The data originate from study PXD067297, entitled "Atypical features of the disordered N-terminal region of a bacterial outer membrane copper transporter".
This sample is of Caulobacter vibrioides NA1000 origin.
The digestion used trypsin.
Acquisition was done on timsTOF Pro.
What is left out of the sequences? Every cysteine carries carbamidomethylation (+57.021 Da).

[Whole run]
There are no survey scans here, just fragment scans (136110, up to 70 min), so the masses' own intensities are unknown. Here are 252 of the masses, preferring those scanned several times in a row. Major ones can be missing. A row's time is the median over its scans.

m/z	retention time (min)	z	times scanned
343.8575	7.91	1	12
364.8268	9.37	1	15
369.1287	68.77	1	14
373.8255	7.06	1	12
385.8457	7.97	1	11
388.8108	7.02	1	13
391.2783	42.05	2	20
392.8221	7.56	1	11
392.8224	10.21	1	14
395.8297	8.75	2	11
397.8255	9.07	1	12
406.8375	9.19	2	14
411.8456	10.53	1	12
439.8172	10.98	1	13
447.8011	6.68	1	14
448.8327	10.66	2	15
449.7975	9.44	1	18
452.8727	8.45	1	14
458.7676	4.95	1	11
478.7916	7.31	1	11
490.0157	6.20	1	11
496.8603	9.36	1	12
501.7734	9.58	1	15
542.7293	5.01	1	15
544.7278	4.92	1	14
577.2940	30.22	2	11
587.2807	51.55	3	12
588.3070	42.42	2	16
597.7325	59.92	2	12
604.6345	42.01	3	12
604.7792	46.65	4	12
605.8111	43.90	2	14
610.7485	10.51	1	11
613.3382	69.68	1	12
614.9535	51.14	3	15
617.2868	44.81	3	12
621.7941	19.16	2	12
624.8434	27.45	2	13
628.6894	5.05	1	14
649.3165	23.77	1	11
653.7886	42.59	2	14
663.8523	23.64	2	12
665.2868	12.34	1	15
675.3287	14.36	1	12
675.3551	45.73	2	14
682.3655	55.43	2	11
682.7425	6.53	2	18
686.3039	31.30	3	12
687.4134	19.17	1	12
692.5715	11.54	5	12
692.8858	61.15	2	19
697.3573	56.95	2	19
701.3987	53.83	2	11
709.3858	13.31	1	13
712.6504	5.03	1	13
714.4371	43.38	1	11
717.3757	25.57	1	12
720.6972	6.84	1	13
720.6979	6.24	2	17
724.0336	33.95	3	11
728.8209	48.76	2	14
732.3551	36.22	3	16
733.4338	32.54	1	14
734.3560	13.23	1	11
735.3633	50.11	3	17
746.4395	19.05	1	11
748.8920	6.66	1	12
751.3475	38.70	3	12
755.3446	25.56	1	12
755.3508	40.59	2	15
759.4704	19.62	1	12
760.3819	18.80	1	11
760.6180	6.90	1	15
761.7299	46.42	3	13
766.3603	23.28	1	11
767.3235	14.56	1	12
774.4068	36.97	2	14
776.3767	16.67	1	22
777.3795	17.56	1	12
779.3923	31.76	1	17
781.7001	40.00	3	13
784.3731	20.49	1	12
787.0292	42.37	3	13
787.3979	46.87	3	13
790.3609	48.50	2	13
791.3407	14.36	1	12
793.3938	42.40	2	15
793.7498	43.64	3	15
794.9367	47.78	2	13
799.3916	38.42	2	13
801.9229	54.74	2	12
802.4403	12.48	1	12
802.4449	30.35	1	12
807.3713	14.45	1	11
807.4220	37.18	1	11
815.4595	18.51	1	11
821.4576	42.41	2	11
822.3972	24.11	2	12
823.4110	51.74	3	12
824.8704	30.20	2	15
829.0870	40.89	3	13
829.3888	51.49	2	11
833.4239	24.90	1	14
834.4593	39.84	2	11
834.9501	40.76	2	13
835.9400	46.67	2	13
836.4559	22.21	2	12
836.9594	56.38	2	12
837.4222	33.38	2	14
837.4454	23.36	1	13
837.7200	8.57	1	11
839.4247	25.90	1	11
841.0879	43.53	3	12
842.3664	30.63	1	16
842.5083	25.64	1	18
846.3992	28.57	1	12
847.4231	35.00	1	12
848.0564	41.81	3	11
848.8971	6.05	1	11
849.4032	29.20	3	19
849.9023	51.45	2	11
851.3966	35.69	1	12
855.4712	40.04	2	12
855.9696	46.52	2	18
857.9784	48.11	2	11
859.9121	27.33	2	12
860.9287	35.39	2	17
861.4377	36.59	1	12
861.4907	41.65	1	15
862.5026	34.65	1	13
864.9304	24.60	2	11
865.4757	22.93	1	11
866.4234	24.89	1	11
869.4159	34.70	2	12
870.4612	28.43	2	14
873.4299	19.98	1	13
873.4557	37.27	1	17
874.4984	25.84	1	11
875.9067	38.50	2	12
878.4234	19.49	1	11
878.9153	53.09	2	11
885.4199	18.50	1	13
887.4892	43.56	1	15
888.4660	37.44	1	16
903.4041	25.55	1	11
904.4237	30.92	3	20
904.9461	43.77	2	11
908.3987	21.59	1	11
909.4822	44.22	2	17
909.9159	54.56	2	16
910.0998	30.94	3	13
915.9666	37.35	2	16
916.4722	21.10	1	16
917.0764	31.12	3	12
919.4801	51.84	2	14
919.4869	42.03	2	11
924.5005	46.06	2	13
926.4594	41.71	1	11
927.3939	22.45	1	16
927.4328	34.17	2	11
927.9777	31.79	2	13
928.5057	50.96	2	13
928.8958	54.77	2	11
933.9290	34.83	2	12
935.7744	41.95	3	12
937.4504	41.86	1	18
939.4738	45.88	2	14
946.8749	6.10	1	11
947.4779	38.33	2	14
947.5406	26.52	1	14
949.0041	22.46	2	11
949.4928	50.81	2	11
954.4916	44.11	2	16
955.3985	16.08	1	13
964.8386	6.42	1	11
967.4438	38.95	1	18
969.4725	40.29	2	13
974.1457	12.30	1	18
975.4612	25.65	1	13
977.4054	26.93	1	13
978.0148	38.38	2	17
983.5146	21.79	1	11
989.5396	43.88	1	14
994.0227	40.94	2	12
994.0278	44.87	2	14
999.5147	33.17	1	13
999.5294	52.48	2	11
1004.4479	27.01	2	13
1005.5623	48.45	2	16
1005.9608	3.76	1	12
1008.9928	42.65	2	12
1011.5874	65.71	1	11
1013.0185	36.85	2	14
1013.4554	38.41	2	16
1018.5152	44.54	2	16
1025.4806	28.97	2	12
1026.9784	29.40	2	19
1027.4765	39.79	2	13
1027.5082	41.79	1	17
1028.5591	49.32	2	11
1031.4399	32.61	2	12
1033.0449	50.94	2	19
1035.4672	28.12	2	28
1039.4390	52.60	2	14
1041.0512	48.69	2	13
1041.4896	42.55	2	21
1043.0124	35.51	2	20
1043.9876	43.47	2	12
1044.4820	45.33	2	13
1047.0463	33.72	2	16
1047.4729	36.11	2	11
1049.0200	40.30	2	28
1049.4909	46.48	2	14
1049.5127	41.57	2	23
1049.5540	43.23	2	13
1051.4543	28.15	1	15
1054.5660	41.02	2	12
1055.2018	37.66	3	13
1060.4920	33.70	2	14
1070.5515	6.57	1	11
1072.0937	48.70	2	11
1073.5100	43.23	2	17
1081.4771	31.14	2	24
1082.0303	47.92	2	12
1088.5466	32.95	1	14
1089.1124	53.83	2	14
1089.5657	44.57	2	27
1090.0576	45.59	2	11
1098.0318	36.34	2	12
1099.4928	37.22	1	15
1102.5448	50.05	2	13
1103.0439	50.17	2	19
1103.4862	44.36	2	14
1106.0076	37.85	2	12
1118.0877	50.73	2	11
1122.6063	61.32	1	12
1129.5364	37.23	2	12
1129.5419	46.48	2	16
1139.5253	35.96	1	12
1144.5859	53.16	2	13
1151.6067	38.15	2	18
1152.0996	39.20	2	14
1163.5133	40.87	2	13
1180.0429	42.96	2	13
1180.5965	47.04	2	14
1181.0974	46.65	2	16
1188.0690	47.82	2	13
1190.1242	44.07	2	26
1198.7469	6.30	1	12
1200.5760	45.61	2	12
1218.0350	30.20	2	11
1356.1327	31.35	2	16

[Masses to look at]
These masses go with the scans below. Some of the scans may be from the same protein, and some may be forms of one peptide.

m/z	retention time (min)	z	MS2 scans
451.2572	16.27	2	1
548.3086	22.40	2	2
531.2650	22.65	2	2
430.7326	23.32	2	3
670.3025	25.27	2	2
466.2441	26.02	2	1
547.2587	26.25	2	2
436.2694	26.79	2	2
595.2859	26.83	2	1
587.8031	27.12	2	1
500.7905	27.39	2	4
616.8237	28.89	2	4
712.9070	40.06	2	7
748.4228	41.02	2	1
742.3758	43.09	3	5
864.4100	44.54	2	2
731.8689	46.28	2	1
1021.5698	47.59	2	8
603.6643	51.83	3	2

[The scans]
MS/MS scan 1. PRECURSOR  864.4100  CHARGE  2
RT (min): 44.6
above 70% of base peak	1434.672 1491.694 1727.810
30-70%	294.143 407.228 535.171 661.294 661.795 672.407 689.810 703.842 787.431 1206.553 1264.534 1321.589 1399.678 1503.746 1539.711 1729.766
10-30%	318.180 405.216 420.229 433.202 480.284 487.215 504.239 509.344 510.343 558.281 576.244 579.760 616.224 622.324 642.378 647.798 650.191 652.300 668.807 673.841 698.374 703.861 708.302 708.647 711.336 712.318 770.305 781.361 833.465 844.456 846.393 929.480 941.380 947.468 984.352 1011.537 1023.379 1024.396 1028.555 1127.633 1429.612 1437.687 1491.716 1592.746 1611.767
Assigned peaks:
y3 294.143
internal-LGF 318.180
y4 407.228
y5-H2O 504.239
b5 509.344
b11-H2O^2+ 652.300
b11^2+ 661.294
b11^2+ isotope 661.795
b6 672.407
y7 781.361
b7 787.431
y8 941.380
b8 947.468
b10 1206.553
b11 1321.589
y12 1429.612
b12 1434.672
b13 1491.694
y13-H2O 1539.711
p 1727.810
Interpretation: AVKPIYDCCVDLGFA 0.99
From: YdcF-like family protein (CCNA_02301, A0A0H3C9H1)

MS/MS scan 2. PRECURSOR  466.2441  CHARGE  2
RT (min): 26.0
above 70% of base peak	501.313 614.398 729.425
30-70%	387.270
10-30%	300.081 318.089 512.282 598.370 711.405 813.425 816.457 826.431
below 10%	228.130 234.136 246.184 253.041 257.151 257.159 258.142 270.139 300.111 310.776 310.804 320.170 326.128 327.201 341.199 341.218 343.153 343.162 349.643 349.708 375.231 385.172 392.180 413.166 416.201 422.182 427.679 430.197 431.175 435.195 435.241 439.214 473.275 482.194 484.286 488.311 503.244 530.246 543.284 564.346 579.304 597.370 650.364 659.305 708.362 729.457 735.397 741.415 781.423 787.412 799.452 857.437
Assigned peaks:
y2-NH3 257.159
b3-H2O 300.081
b3 318.089
internal-NLV 327.201
internal-LNL 341.218
internal-DLN 343.162
y3 387.270
b4-H2O 413.166
b4 431.175
y4-NH3 484.286
y4 501.313
y5-NH3 597.370
y5 614.398
y6-H2O 711.405
y6 729.425
y7 816.457
Interpretation: DSDLNLVR 0.99
From: Thiol:disulfide interchange protein tlpA (CCNA_02293, A0A0H3CAB2)

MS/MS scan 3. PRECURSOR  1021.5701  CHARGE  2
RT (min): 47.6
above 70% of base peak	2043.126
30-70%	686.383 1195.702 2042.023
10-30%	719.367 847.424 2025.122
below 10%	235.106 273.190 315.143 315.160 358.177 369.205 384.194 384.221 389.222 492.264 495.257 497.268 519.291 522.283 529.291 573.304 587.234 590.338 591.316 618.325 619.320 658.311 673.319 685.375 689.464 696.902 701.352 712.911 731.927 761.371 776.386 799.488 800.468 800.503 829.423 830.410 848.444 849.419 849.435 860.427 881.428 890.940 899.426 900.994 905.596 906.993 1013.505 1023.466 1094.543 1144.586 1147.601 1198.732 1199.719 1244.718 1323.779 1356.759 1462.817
Assigned peaks:
b4 384.221
y3 389.222
b6 618.325
y6 686.383
b7-H2O 701.352
y13^2+ 712.911
b7 719.367
b8-H2O 829.423
b8-NH3 830.410
b8 847.424
y17^2+ 900.994
b11 1144.586
y11 1195.702
y12 1323.779
b13 1356.759
Interpretation: LQAAYATQPVTVLPISVDR 0.90
From: Thiol:disulfide interchange protein tlpA (CCNA_02293, A0A0H3CAB2)

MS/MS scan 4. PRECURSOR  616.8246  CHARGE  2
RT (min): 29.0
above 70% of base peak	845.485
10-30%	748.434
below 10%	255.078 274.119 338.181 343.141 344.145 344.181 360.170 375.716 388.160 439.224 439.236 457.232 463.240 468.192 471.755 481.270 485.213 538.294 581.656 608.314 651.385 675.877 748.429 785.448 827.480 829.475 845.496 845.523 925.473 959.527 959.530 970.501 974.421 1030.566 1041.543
Assigned peaks:
b3 274.119
y2 338.181
a4 360.170
b4 388.160
y3 439.224
b5-NH3 468.192
y8-NH3^2+ 471.755
b5 485.213
y4 538.294
p-NH3^2+ 608.314
y5 651.385
y6 748.434
y7-H2O 827.480
y7 845.485
y8 959.530
y9 1030.566
Interpretation: MAANPPLVTYR 0.99
From: Thiol:disulfide interchange protein tlpA (CCNA_02293, A0A0H3CAB2)

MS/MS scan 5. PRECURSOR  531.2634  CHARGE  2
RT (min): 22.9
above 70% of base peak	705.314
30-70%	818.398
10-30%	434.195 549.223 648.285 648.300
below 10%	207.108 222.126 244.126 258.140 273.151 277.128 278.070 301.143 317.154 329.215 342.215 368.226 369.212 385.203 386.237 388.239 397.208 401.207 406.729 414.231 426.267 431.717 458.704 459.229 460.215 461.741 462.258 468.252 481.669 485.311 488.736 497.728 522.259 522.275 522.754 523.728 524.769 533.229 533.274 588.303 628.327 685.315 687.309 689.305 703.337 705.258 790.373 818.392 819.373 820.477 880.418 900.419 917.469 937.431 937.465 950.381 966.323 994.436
Assigned peaks:
b3 244.126
internal-LGVD 385.203
a5 386.237
b5 414.231
y4 434.195
y9^2+ 459.229
p-H2O^2+ 522.259
p-NH3^2+ 522.754
y5 549.223
b7 628.327
y6 648.300
y7-H2O 687.309
y7 705.314
y8 818.398
y9 917.469
Interpretation: SGVLGVDSDGR 0.99
From: DUF2125 domain-containing protein (CCNA_02304, A0A0H3CBR5)

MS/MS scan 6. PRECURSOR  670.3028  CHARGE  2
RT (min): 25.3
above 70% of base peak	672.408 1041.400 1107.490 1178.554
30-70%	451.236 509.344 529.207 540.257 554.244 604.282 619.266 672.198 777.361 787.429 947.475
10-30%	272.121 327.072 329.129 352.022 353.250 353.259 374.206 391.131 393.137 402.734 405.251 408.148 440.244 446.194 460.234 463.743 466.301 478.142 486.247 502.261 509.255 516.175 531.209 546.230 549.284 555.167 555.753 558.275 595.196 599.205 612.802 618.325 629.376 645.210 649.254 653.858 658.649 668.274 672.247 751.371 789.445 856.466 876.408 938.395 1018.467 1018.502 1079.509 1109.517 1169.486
Compared with scan 1, this peptide measures about 388.21 Da lighter. Shared peaks include that scan's b5, b6, b7 and b8. Shifted by that mass: scan 1's y7 to 393.137 (y3 here), y12 to 1041.400 (y8 here).
Assigned peaks:
internal-PIY 374.206
y3 393.137
b5 509.344
b9^2+ 554.244
b6 672.408
b7 787.429
b8 947.475
y8 1041.400
b9 1107.490
y9 1169.486
Interpretation: AVKPIYDCCVD 0.99
From: YdcF-like family protein (CCNA_02301, A0A0H3C9H1)

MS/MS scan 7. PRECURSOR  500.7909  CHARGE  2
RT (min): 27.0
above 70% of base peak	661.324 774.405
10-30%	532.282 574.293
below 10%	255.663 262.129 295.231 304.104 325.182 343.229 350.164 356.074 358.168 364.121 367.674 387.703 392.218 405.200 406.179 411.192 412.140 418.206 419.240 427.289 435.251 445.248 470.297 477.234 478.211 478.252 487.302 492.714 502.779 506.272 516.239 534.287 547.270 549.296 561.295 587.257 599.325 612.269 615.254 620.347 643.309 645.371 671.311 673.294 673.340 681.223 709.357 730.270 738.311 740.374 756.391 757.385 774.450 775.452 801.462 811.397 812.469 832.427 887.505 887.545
Assigned peaks:
internal-SGVN 358.168
y7^2+ 387.703
y3 418.206
b4 427.289
y8-H2O^2+ 435.251
y5 574.293
y6-H2O 643.309
y6 661.324
y7-H2O 756.391
y7-NH3 757.385
y7 774.405
y8 887.505
Interpretation: LLISGVNRE 0.99
From: YdcF-like family protein (CCNA_02301, A0A0H3C9H1)

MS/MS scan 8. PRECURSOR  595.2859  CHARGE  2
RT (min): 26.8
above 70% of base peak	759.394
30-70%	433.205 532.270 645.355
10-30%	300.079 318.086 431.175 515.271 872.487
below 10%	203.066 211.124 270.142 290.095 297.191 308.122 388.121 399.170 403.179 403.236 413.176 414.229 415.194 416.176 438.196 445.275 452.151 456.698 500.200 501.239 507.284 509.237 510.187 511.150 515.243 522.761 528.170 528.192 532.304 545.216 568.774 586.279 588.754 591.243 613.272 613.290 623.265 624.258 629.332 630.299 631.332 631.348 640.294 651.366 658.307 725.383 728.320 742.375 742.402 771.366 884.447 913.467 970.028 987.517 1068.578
Compared with scan 2, this peptide measures about 258.08 Da heavier. Shared peaks include scan 2's b4. Moved by the same mass: that scan's y3 to 645.355 (y5 here), y4 to 759.394 (y6 here), y5 to 872.487 (y7 here), y6 to 987.517 (y8 here).
Assigned peaks:
b2 203.066
a3 290.095
b3-H2O 300.079
a4 403.179
y3-H2O 415.194
y3-NH3 416.176
b4 431.175
y3 433.205
y4-NH3 515.243
b5-NH3 528.192
y4 532.270
b5 545.216
p-H2O^2+ 586.279
b6-H2O 640.294
y5 645.355
b6 658.307
y6-NH3 742.375
y6 759.394
y7 872.487
b8 913.467
y8 987.517
Interpretation: DSDLNLVREE 0.99
From: Thiol:disulfide interchange protein tlpA (CCNA_02293, A0A0H3CAB2)

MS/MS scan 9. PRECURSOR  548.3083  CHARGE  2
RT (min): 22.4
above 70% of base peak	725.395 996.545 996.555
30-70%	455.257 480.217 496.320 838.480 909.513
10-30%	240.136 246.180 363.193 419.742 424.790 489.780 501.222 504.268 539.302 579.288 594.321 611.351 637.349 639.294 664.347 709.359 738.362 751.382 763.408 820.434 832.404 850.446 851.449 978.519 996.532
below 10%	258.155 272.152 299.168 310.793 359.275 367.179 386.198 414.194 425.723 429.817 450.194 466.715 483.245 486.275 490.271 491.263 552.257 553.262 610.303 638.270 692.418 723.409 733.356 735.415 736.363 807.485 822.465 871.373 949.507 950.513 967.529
Assigned peaks:
b3-H2O 240.136
y2 246.180
internal-ALN 299.168
internal-ALND 414.194
y7^2+ 419.742
b8^2+ 425.723
y8^2+ 455.257
internal-LNDH 480.217
y9-H2O^2+ 489.780
y9-NH3^2+ 490.271
y4 496.320
p-H2O^2+ 539.302
y5-NH3 594.321
y5 611.351
y6 725.395
y7 838.480
b8 850.446
y8 909.513
b9 949.507
b9 isotope 950.513
y9-H2O 978.519
y9 996.545
Interpretation: VSALNDHLVK 0.99
From: Uncharacterized protein (CCNA_03873, A0A0H3CDE0)

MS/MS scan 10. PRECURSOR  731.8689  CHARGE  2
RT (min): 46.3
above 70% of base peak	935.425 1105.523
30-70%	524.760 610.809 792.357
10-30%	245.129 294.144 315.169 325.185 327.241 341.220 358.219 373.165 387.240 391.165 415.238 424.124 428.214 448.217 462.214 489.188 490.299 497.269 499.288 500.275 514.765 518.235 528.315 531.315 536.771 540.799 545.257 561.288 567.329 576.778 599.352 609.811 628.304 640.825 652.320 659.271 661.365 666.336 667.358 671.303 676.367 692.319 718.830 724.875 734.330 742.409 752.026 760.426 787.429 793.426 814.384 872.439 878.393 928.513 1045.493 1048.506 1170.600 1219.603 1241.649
Assigned peaks:
b2 245.129
internal-GIGS 315.169
internal-IGIG 341.220
b3 358.219
a4 387.240
b4 415.238
y9^2+ 524.760
b5 528.315
y4-H2O 545.257
b6-H2O 567.329
y11^2+ 609.811
y7 878.393
y8 935.425
y9 1048.506
y10 1105.523
Interpretation: MIIGIGSDLCDIR 0.90
From: Holo-[acyl-carrier-protein] synthase (acpS, B8H624)

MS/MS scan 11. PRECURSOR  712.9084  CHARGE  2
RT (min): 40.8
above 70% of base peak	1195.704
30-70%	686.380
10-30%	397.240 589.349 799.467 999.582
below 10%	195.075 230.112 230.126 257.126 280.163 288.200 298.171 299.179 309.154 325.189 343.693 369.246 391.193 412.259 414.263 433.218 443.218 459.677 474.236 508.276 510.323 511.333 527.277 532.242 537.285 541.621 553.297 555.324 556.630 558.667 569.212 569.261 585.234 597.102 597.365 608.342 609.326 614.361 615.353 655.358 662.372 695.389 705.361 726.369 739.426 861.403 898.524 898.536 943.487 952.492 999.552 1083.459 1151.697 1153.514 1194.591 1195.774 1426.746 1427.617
Relative to scan 3, the neutral mass is about 617.32 Da lighter. The peaks in common include scan 3's y6 and y11. Shifted by that mass: that scan's b13 to 739.426 (b7 here).
Assigned peaks:
b2 230.112
b3-H2O 309.154
y6^2+ 343.693
internal-PVTV 397.240
internal-PVTVL 510.323
b5 527.277
y11-H2O^2+ 589.349
b6-H2O 608.342
b6-NH3 609.326
y12^2+ 662.372
y6 686.380
b7 739.426
y7 799.467
y8 898.536
y9 999.582
y11 1195.704
Interpretation: TQPVTVLPISVDR 0.99
From: Thiol:disulfide interchange protein tlpA (CCNA_02293, A0A0H3CAB2)

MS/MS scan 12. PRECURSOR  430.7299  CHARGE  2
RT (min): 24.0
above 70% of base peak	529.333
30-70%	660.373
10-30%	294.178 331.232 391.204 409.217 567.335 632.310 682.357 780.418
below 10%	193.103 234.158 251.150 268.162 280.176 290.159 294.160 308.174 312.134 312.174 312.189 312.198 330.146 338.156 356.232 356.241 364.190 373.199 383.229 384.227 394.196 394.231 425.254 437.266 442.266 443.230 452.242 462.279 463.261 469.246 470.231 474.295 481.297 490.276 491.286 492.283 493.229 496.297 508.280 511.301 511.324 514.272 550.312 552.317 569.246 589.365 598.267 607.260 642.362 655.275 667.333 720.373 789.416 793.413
Assigned peaks:
internal-MPT 330.146
y3 331.232
internal-PTLA 383.229
internal-MPTL 443.230
y5-H2O 511.324
y5 529.333
y6-H2O 642.362
y6 660.373
y7 789.416
Interpretation: AEMPTLAK 0.90
From: Thiol:disulfide interchange protein tlpA (CCNA_02293, A0A0H3CAB2)

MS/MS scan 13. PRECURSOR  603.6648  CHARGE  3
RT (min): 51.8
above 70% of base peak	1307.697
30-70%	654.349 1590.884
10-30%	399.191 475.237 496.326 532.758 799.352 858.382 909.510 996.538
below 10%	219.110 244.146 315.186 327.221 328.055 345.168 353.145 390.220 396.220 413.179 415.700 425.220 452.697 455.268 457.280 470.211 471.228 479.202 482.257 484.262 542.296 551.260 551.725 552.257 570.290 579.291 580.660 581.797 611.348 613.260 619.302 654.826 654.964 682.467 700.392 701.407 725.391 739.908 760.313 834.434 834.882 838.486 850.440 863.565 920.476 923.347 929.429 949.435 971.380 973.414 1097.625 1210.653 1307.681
Relative to scan 9, this peptide measures about 713.37 Da heavier. Recurring here: scan 9's y4, y5, y6, y7, y8, y8^2+ and y9.
Assigned peaks:
b2 219.110
y8^2+ 455.268
y4 496.326
y5 611.348
y12^2+ 654.349
y6 725.391
y7 838.486
y8 909.510
y9 996.538
y11 1210.653
y12 1307.697
y15 1590.884
Interpretation: AFLGLPDVSALNDHLVK 0.99
From: Uncharacterized protein (CCNA_03873, A0A0H3CDE0)

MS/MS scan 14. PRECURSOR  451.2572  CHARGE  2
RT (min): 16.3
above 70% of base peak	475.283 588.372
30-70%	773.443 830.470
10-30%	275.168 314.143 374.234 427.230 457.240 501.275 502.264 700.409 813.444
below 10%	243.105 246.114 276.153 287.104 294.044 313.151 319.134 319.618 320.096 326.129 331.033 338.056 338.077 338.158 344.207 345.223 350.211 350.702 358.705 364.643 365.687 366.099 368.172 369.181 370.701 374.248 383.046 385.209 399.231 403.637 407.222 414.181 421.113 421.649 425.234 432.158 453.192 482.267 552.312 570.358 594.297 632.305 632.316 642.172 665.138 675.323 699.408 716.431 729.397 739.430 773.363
Assigned peaks:
internal-GGQ 243.105
y2 275.168
b4 314.143
y6-NH3^2+ 350.211
y3 374.234
a5 399.231
y8-NH3^2+ 407.222
b5 427.230
y4 475.283
y5-H2O 570.358
y5 588.372
y6-NH3 699.408
y6 716.431
y7 773.443
y8-NH3 813.444
y8 830.470
Interpretation: AGGQITVQK 0.99
From: DUF2125 domain-containing protein (CCNA_02304, A0A0H3CBR5)

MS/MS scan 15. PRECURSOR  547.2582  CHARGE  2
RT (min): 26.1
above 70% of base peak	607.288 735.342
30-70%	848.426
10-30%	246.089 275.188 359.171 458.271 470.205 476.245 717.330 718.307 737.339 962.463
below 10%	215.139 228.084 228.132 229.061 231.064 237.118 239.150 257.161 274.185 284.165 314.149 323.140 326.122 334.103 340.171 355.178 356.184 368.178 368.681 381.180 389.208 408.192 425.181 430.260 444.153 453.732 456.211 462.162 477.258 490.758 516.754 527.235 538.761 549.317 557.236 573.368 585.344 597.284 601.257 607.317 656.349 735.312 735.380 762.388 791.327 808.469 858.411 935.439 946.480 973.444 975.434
Assigned peaks:
b2-H2O 228.084
internal-NI 228.132
b2-NH3 229.061
b2 246.089
y2-NH3 257.161
y2 274.185
internal-MSD 334.103
b3 359.171
y6^2+ 368.178
y3 389.208
internal-QMSD 462.162
b4-NH3 470.205
y4 476.245
b5-NH3 601.257
y5 607.288
y6-H2O 717.330
y6-NH3 718.307
y6 735.342
y7 848.426
y8 962.463
Interpretation: MNIQMSDVR 0.99
From: DUF2125 domain-containing protein (CCNA_02304, A0A0H3CBR5)

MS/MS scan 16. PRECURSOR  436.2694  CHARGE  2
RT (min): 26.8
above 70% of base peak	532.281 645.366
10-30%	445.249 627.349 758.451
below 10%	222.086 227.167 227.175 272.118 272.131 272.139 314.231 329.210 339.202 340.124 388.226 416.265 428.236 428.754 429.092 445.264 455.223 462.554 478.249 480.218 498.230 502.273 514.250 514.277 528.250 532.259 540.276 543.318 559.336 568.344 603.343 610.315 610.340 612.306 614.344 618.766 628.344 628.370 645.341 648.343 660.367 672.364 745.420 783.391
Against scan 7, the neutral mass is about 129.04 Da lighter. Shifted by that mass: that scan's y5 to 445.249 (y4 here), y6 to 532.281 (y5 here), y7 to 645.366 (y6 here), y8 to 758.451 (y7 here).
Assigned peaks:
b2 227.175
y2-NH3 272.139
y3 388.226
y4 445.249
y5-H2O 514.277
y5 532.281
y6-H2O 627.349
y6-NH3 628.344
y6 645.366
y7 758.451
Interpretation: LLISGVNR 0.99
From: YdcF-like family protein (CCNA_02301, A0A0H3C9H1)

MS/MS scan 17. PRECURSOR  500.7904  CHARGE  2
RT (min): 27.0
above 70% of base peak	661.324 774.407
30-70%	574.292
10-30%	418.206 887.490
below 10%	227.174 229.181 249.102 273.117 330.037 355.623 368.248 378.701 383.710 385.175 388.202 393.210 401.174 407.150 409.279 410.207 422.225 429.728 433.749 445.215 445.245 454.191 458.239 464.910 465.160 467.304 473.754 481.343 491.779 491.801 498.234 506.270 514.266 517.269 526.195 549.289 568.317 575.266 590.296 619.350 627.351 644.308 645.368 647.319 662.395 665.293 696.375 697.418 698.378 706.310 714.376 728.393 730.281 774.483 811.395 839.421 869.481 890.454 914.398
Same precursor as scan 7 and at about the same time. Shared peaks include scan 7's y3, y5, y6, y7 and y8.
Assigned peaks:
b2 227.174
y7-H2O^2+ 378.701
y3-NH3 401.174
b4-H2O 409.279
y3 418.206
y4 517.269
y5 574.292
y6 661.324
b7 697.418
y7 774.407
y8-H2O 869.481
y8 887.490
Interpretation: LLISGVNRE 0.99
From: YdcF-like family protein (CCNA_02301, A0A0H3C9H1)

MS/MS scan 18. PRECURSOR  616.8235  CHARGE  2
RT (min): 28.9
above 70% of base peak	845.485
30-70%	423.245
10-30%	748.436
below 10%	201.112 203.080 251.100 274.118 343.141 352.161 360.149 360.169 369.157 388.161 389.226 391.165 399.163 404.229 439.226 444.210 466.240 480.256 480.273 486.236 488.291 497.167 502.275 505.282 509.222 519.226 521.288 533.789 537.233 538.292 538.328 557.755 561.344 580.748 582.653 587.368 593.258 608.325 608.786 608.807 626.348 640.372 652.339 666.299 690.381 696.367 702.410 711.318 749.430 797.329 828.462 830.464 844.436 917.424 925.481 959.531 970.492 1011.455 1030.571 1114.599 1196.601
Same precursor as scan 4 and at about the same time. Recurring here: scan 4's b3, b4, y3, y4, y6, y7, y8 and y9.
Assigned peaks:
b2 203.080
b3 274.118
a4 360.169
b4 388.161
y7^2+ 423.245
y3 439.226
y8^2+ 480.273
y4 538.292
p-NH3^2+ 608.325
y6 748.436
y7-NH3 828.462
y7 845.485
y8 959.531
y9 1030.571
Interpretation: MAANPPLVTYR 0.99
From: Thiol:disulfide interchange protein tlpA (CCNA_02293, A0A0H3CAB2)

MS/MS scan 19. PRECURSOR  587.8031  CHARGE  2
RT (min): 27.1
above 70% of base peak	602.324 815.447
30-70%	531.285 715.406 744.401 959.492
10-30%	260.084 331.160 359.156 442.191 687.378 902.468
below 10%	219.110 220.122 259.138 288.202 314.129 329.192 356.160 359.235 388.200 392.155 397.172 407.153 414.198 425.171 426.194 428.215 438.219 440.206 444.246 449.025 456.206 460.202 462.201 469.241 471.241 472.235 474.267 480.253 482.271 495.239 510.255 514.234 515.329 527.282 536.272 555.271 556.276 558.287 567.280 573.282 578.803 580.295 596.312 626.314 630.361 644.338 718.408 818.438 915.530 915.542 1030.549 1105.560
Assigned peaks:
b3 260.084
y2 288.202
a4 331.160
b4 359.156
y3 359.235
b5-H2O 442.191
b5 460.202
y4 474.267
y5 531.285
b6-H2O 555.271
b6 573.282
p-H2O^2+ 578.803
y6 602.324
b7-H2O 626.314
y7 715.406
y9 915.530
y10 1030.549
Interpretation: SGDVTIAGDALR 0.99
From: DUF2125 domain-containing protein (CCNA_02304, A0A0H3CBR5)

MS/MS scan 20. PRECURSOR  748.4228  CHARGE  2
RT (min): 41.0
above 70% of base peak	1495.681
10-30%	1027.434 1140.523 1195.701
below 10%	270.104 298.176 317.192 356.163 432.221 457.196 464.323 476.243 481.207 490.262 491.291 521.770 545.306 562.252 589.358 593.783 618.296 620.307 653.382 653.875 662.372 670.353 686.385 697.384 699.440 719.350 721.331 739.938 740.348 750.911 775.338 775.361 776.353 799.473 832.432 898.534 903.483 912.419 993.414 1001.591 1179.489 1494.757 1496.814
Compared with scan 11, the neutral mass is about 71.03 Da heavier. The peaks in common include that scan's y6, y7, y8, y11 and y12^2+.
Assigned peaks:
internal-PVT 298.176
y4 476.243
y9-H2O^2+ 491.291
y11-H2O^2+ 589.358
y12-H2O^2+ 653.382
y12-NH3^2+ 653.875
y12^2+ 662.372
y6 686.385
b7 697.384
y7 799.473
y8 898.534
y11 1195.701
Interpretation: ATQPVTVLPISVDR 0.80
From: Thiol:disulfide interchange protein tlpA (CCNA_02293, A0A0H3CAB2), if the peptide is right

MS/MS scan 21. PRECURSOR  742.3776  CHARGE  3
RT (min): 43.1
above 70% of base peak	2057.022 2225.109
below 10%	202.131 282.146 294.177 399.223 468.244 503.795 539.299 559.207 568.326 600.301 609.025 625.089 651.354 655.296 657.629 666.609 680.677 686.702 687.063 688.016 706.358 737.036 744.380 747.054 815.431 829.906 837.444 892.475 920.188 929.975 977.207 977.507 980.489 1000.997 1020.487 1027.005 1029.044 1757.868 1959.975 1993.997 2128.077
Assigned peaks:
y2 294.177
internal-PTTV 399.223
b5 468.244
y10^2+ 539.299
b8 815.431
y15^2+ 829.906
y8 892.475
y17^2+ 929.975
y18^2+ 980.489
y16 1757.868
y18 1959.975
y19 2057.022
y20 2128.077
p 2225.109
Interpretation: PAPTTVFTSMDGKPTTLADFK 0.99
From: Thiol:disulfide interchange protein tlpA (CCNA_02293, A0A0H3CAB2)

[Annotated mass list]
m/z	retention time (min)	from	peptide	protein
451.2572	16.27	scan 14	AGGQITVQK	DUF2125 domain-containing protein (A0A0H3CBR5)
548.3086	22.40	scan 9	VSALNDHLVK	Uncharacterized protein (A0A0H3CDE0)
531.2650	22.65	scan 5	SGVLGVDSDGR	DUF2125 domain-containing protein (A0A0H3CBR5)
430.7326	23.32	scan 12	AEMPTLAK	Thiol:disulfide interchange protein tlpA (A0A0H3CAB2)
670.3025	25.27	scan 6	AVKPIYDCCVD	YdcF-like family protein (A0A0H3C9H1)
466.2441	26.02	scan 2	DSDLNLVR	Thiol:disulfide interchange protein tlpA (A0A0H3CAB2)
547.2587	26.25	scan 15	MNIQMSDVR	DUF2125 domain-containing protein (A0A0H3CBR5)
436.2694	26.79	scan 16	LLISGVNR	YdcF-like family protein (A0A0H3C9H1)
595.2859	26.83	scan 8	DSDLNLVREE	Thiol:disulfide interchange protein tlpA (A0A0H3CAB2)
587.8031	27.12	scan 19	SGDVTIAGDALR	DUF2125 domain-containing protein (A0A0H3CBR5)
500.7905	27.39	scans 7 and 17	LLISGVNRE	YdcF-like family protein (A0A0H3C9H1)
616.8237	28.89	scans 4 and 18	MAANPPLVTYR	Thiol:disulfide interchange protein tlpA (A0A0H3CAB2)
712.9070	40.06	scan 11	TQPVTVLPISVDR	Thiol:disulfide interchange protein tlpA (A0A0H3CAB2)
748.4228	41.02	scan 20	ATQPVTVLPISVDR (uncertain)	Thiol:disulfide interchange protein tlpA (A0A0H3CAB2), if the peptide is right
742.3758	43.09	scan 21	PAPTTVFTSMDGKPTTLADFK	Thiol:disulfide interchange protein tlpA (A0A0H3CAB2)
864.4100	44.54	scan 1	AVKPIYDCCVDLGFA	YdcF-like family protein (A0A0H3C9H1)
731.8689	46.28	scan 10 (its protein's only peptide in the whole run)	MIIGIGSDLCDIR	acpS (rests on one peptide)
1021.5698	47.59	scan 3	LQAAYATQPVTVLPISVDR	Thiol:disulfide interchange protein tlpA (A0A0H3CAB2)
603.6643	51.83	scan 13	AFLGLPDVSALNDHLVK	Uncharacterized protein (A0A0H3CDE0)

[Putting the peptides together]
- Scans 1, 6, 7, 16 and 17: 4 peptides of YdcF-like family protein (CCNA_02301, A0A0H3C9H1). These scans cover residues 66-74 and 86-100 of its 205 residues.
- Scans 2, 3, 4, 8, 11, 12, 18 and 21: 7 peptides of Thiol:disulfide interchange protein tlpA (CCNA_02293, A0A0H3CAB2). These scans cover residues 70-90 and 108-155 of its 210 residues. Scan 20 may belong here too.
- Scans 5, 14, 15 and 19: 4 peptides of DUF2125 domain-containing protein (CCNA_02304, A0A0H3CBR5). These scans cover residues 78-86, 127-138, 245-253 and 267-277 of its 341 residues.
- Scans 9 and 13: 2 peptides of Uncharacterized protein (CCNA_03873, A0A0H3CDE0). These scans cover residues 16-32 of its 85 residues.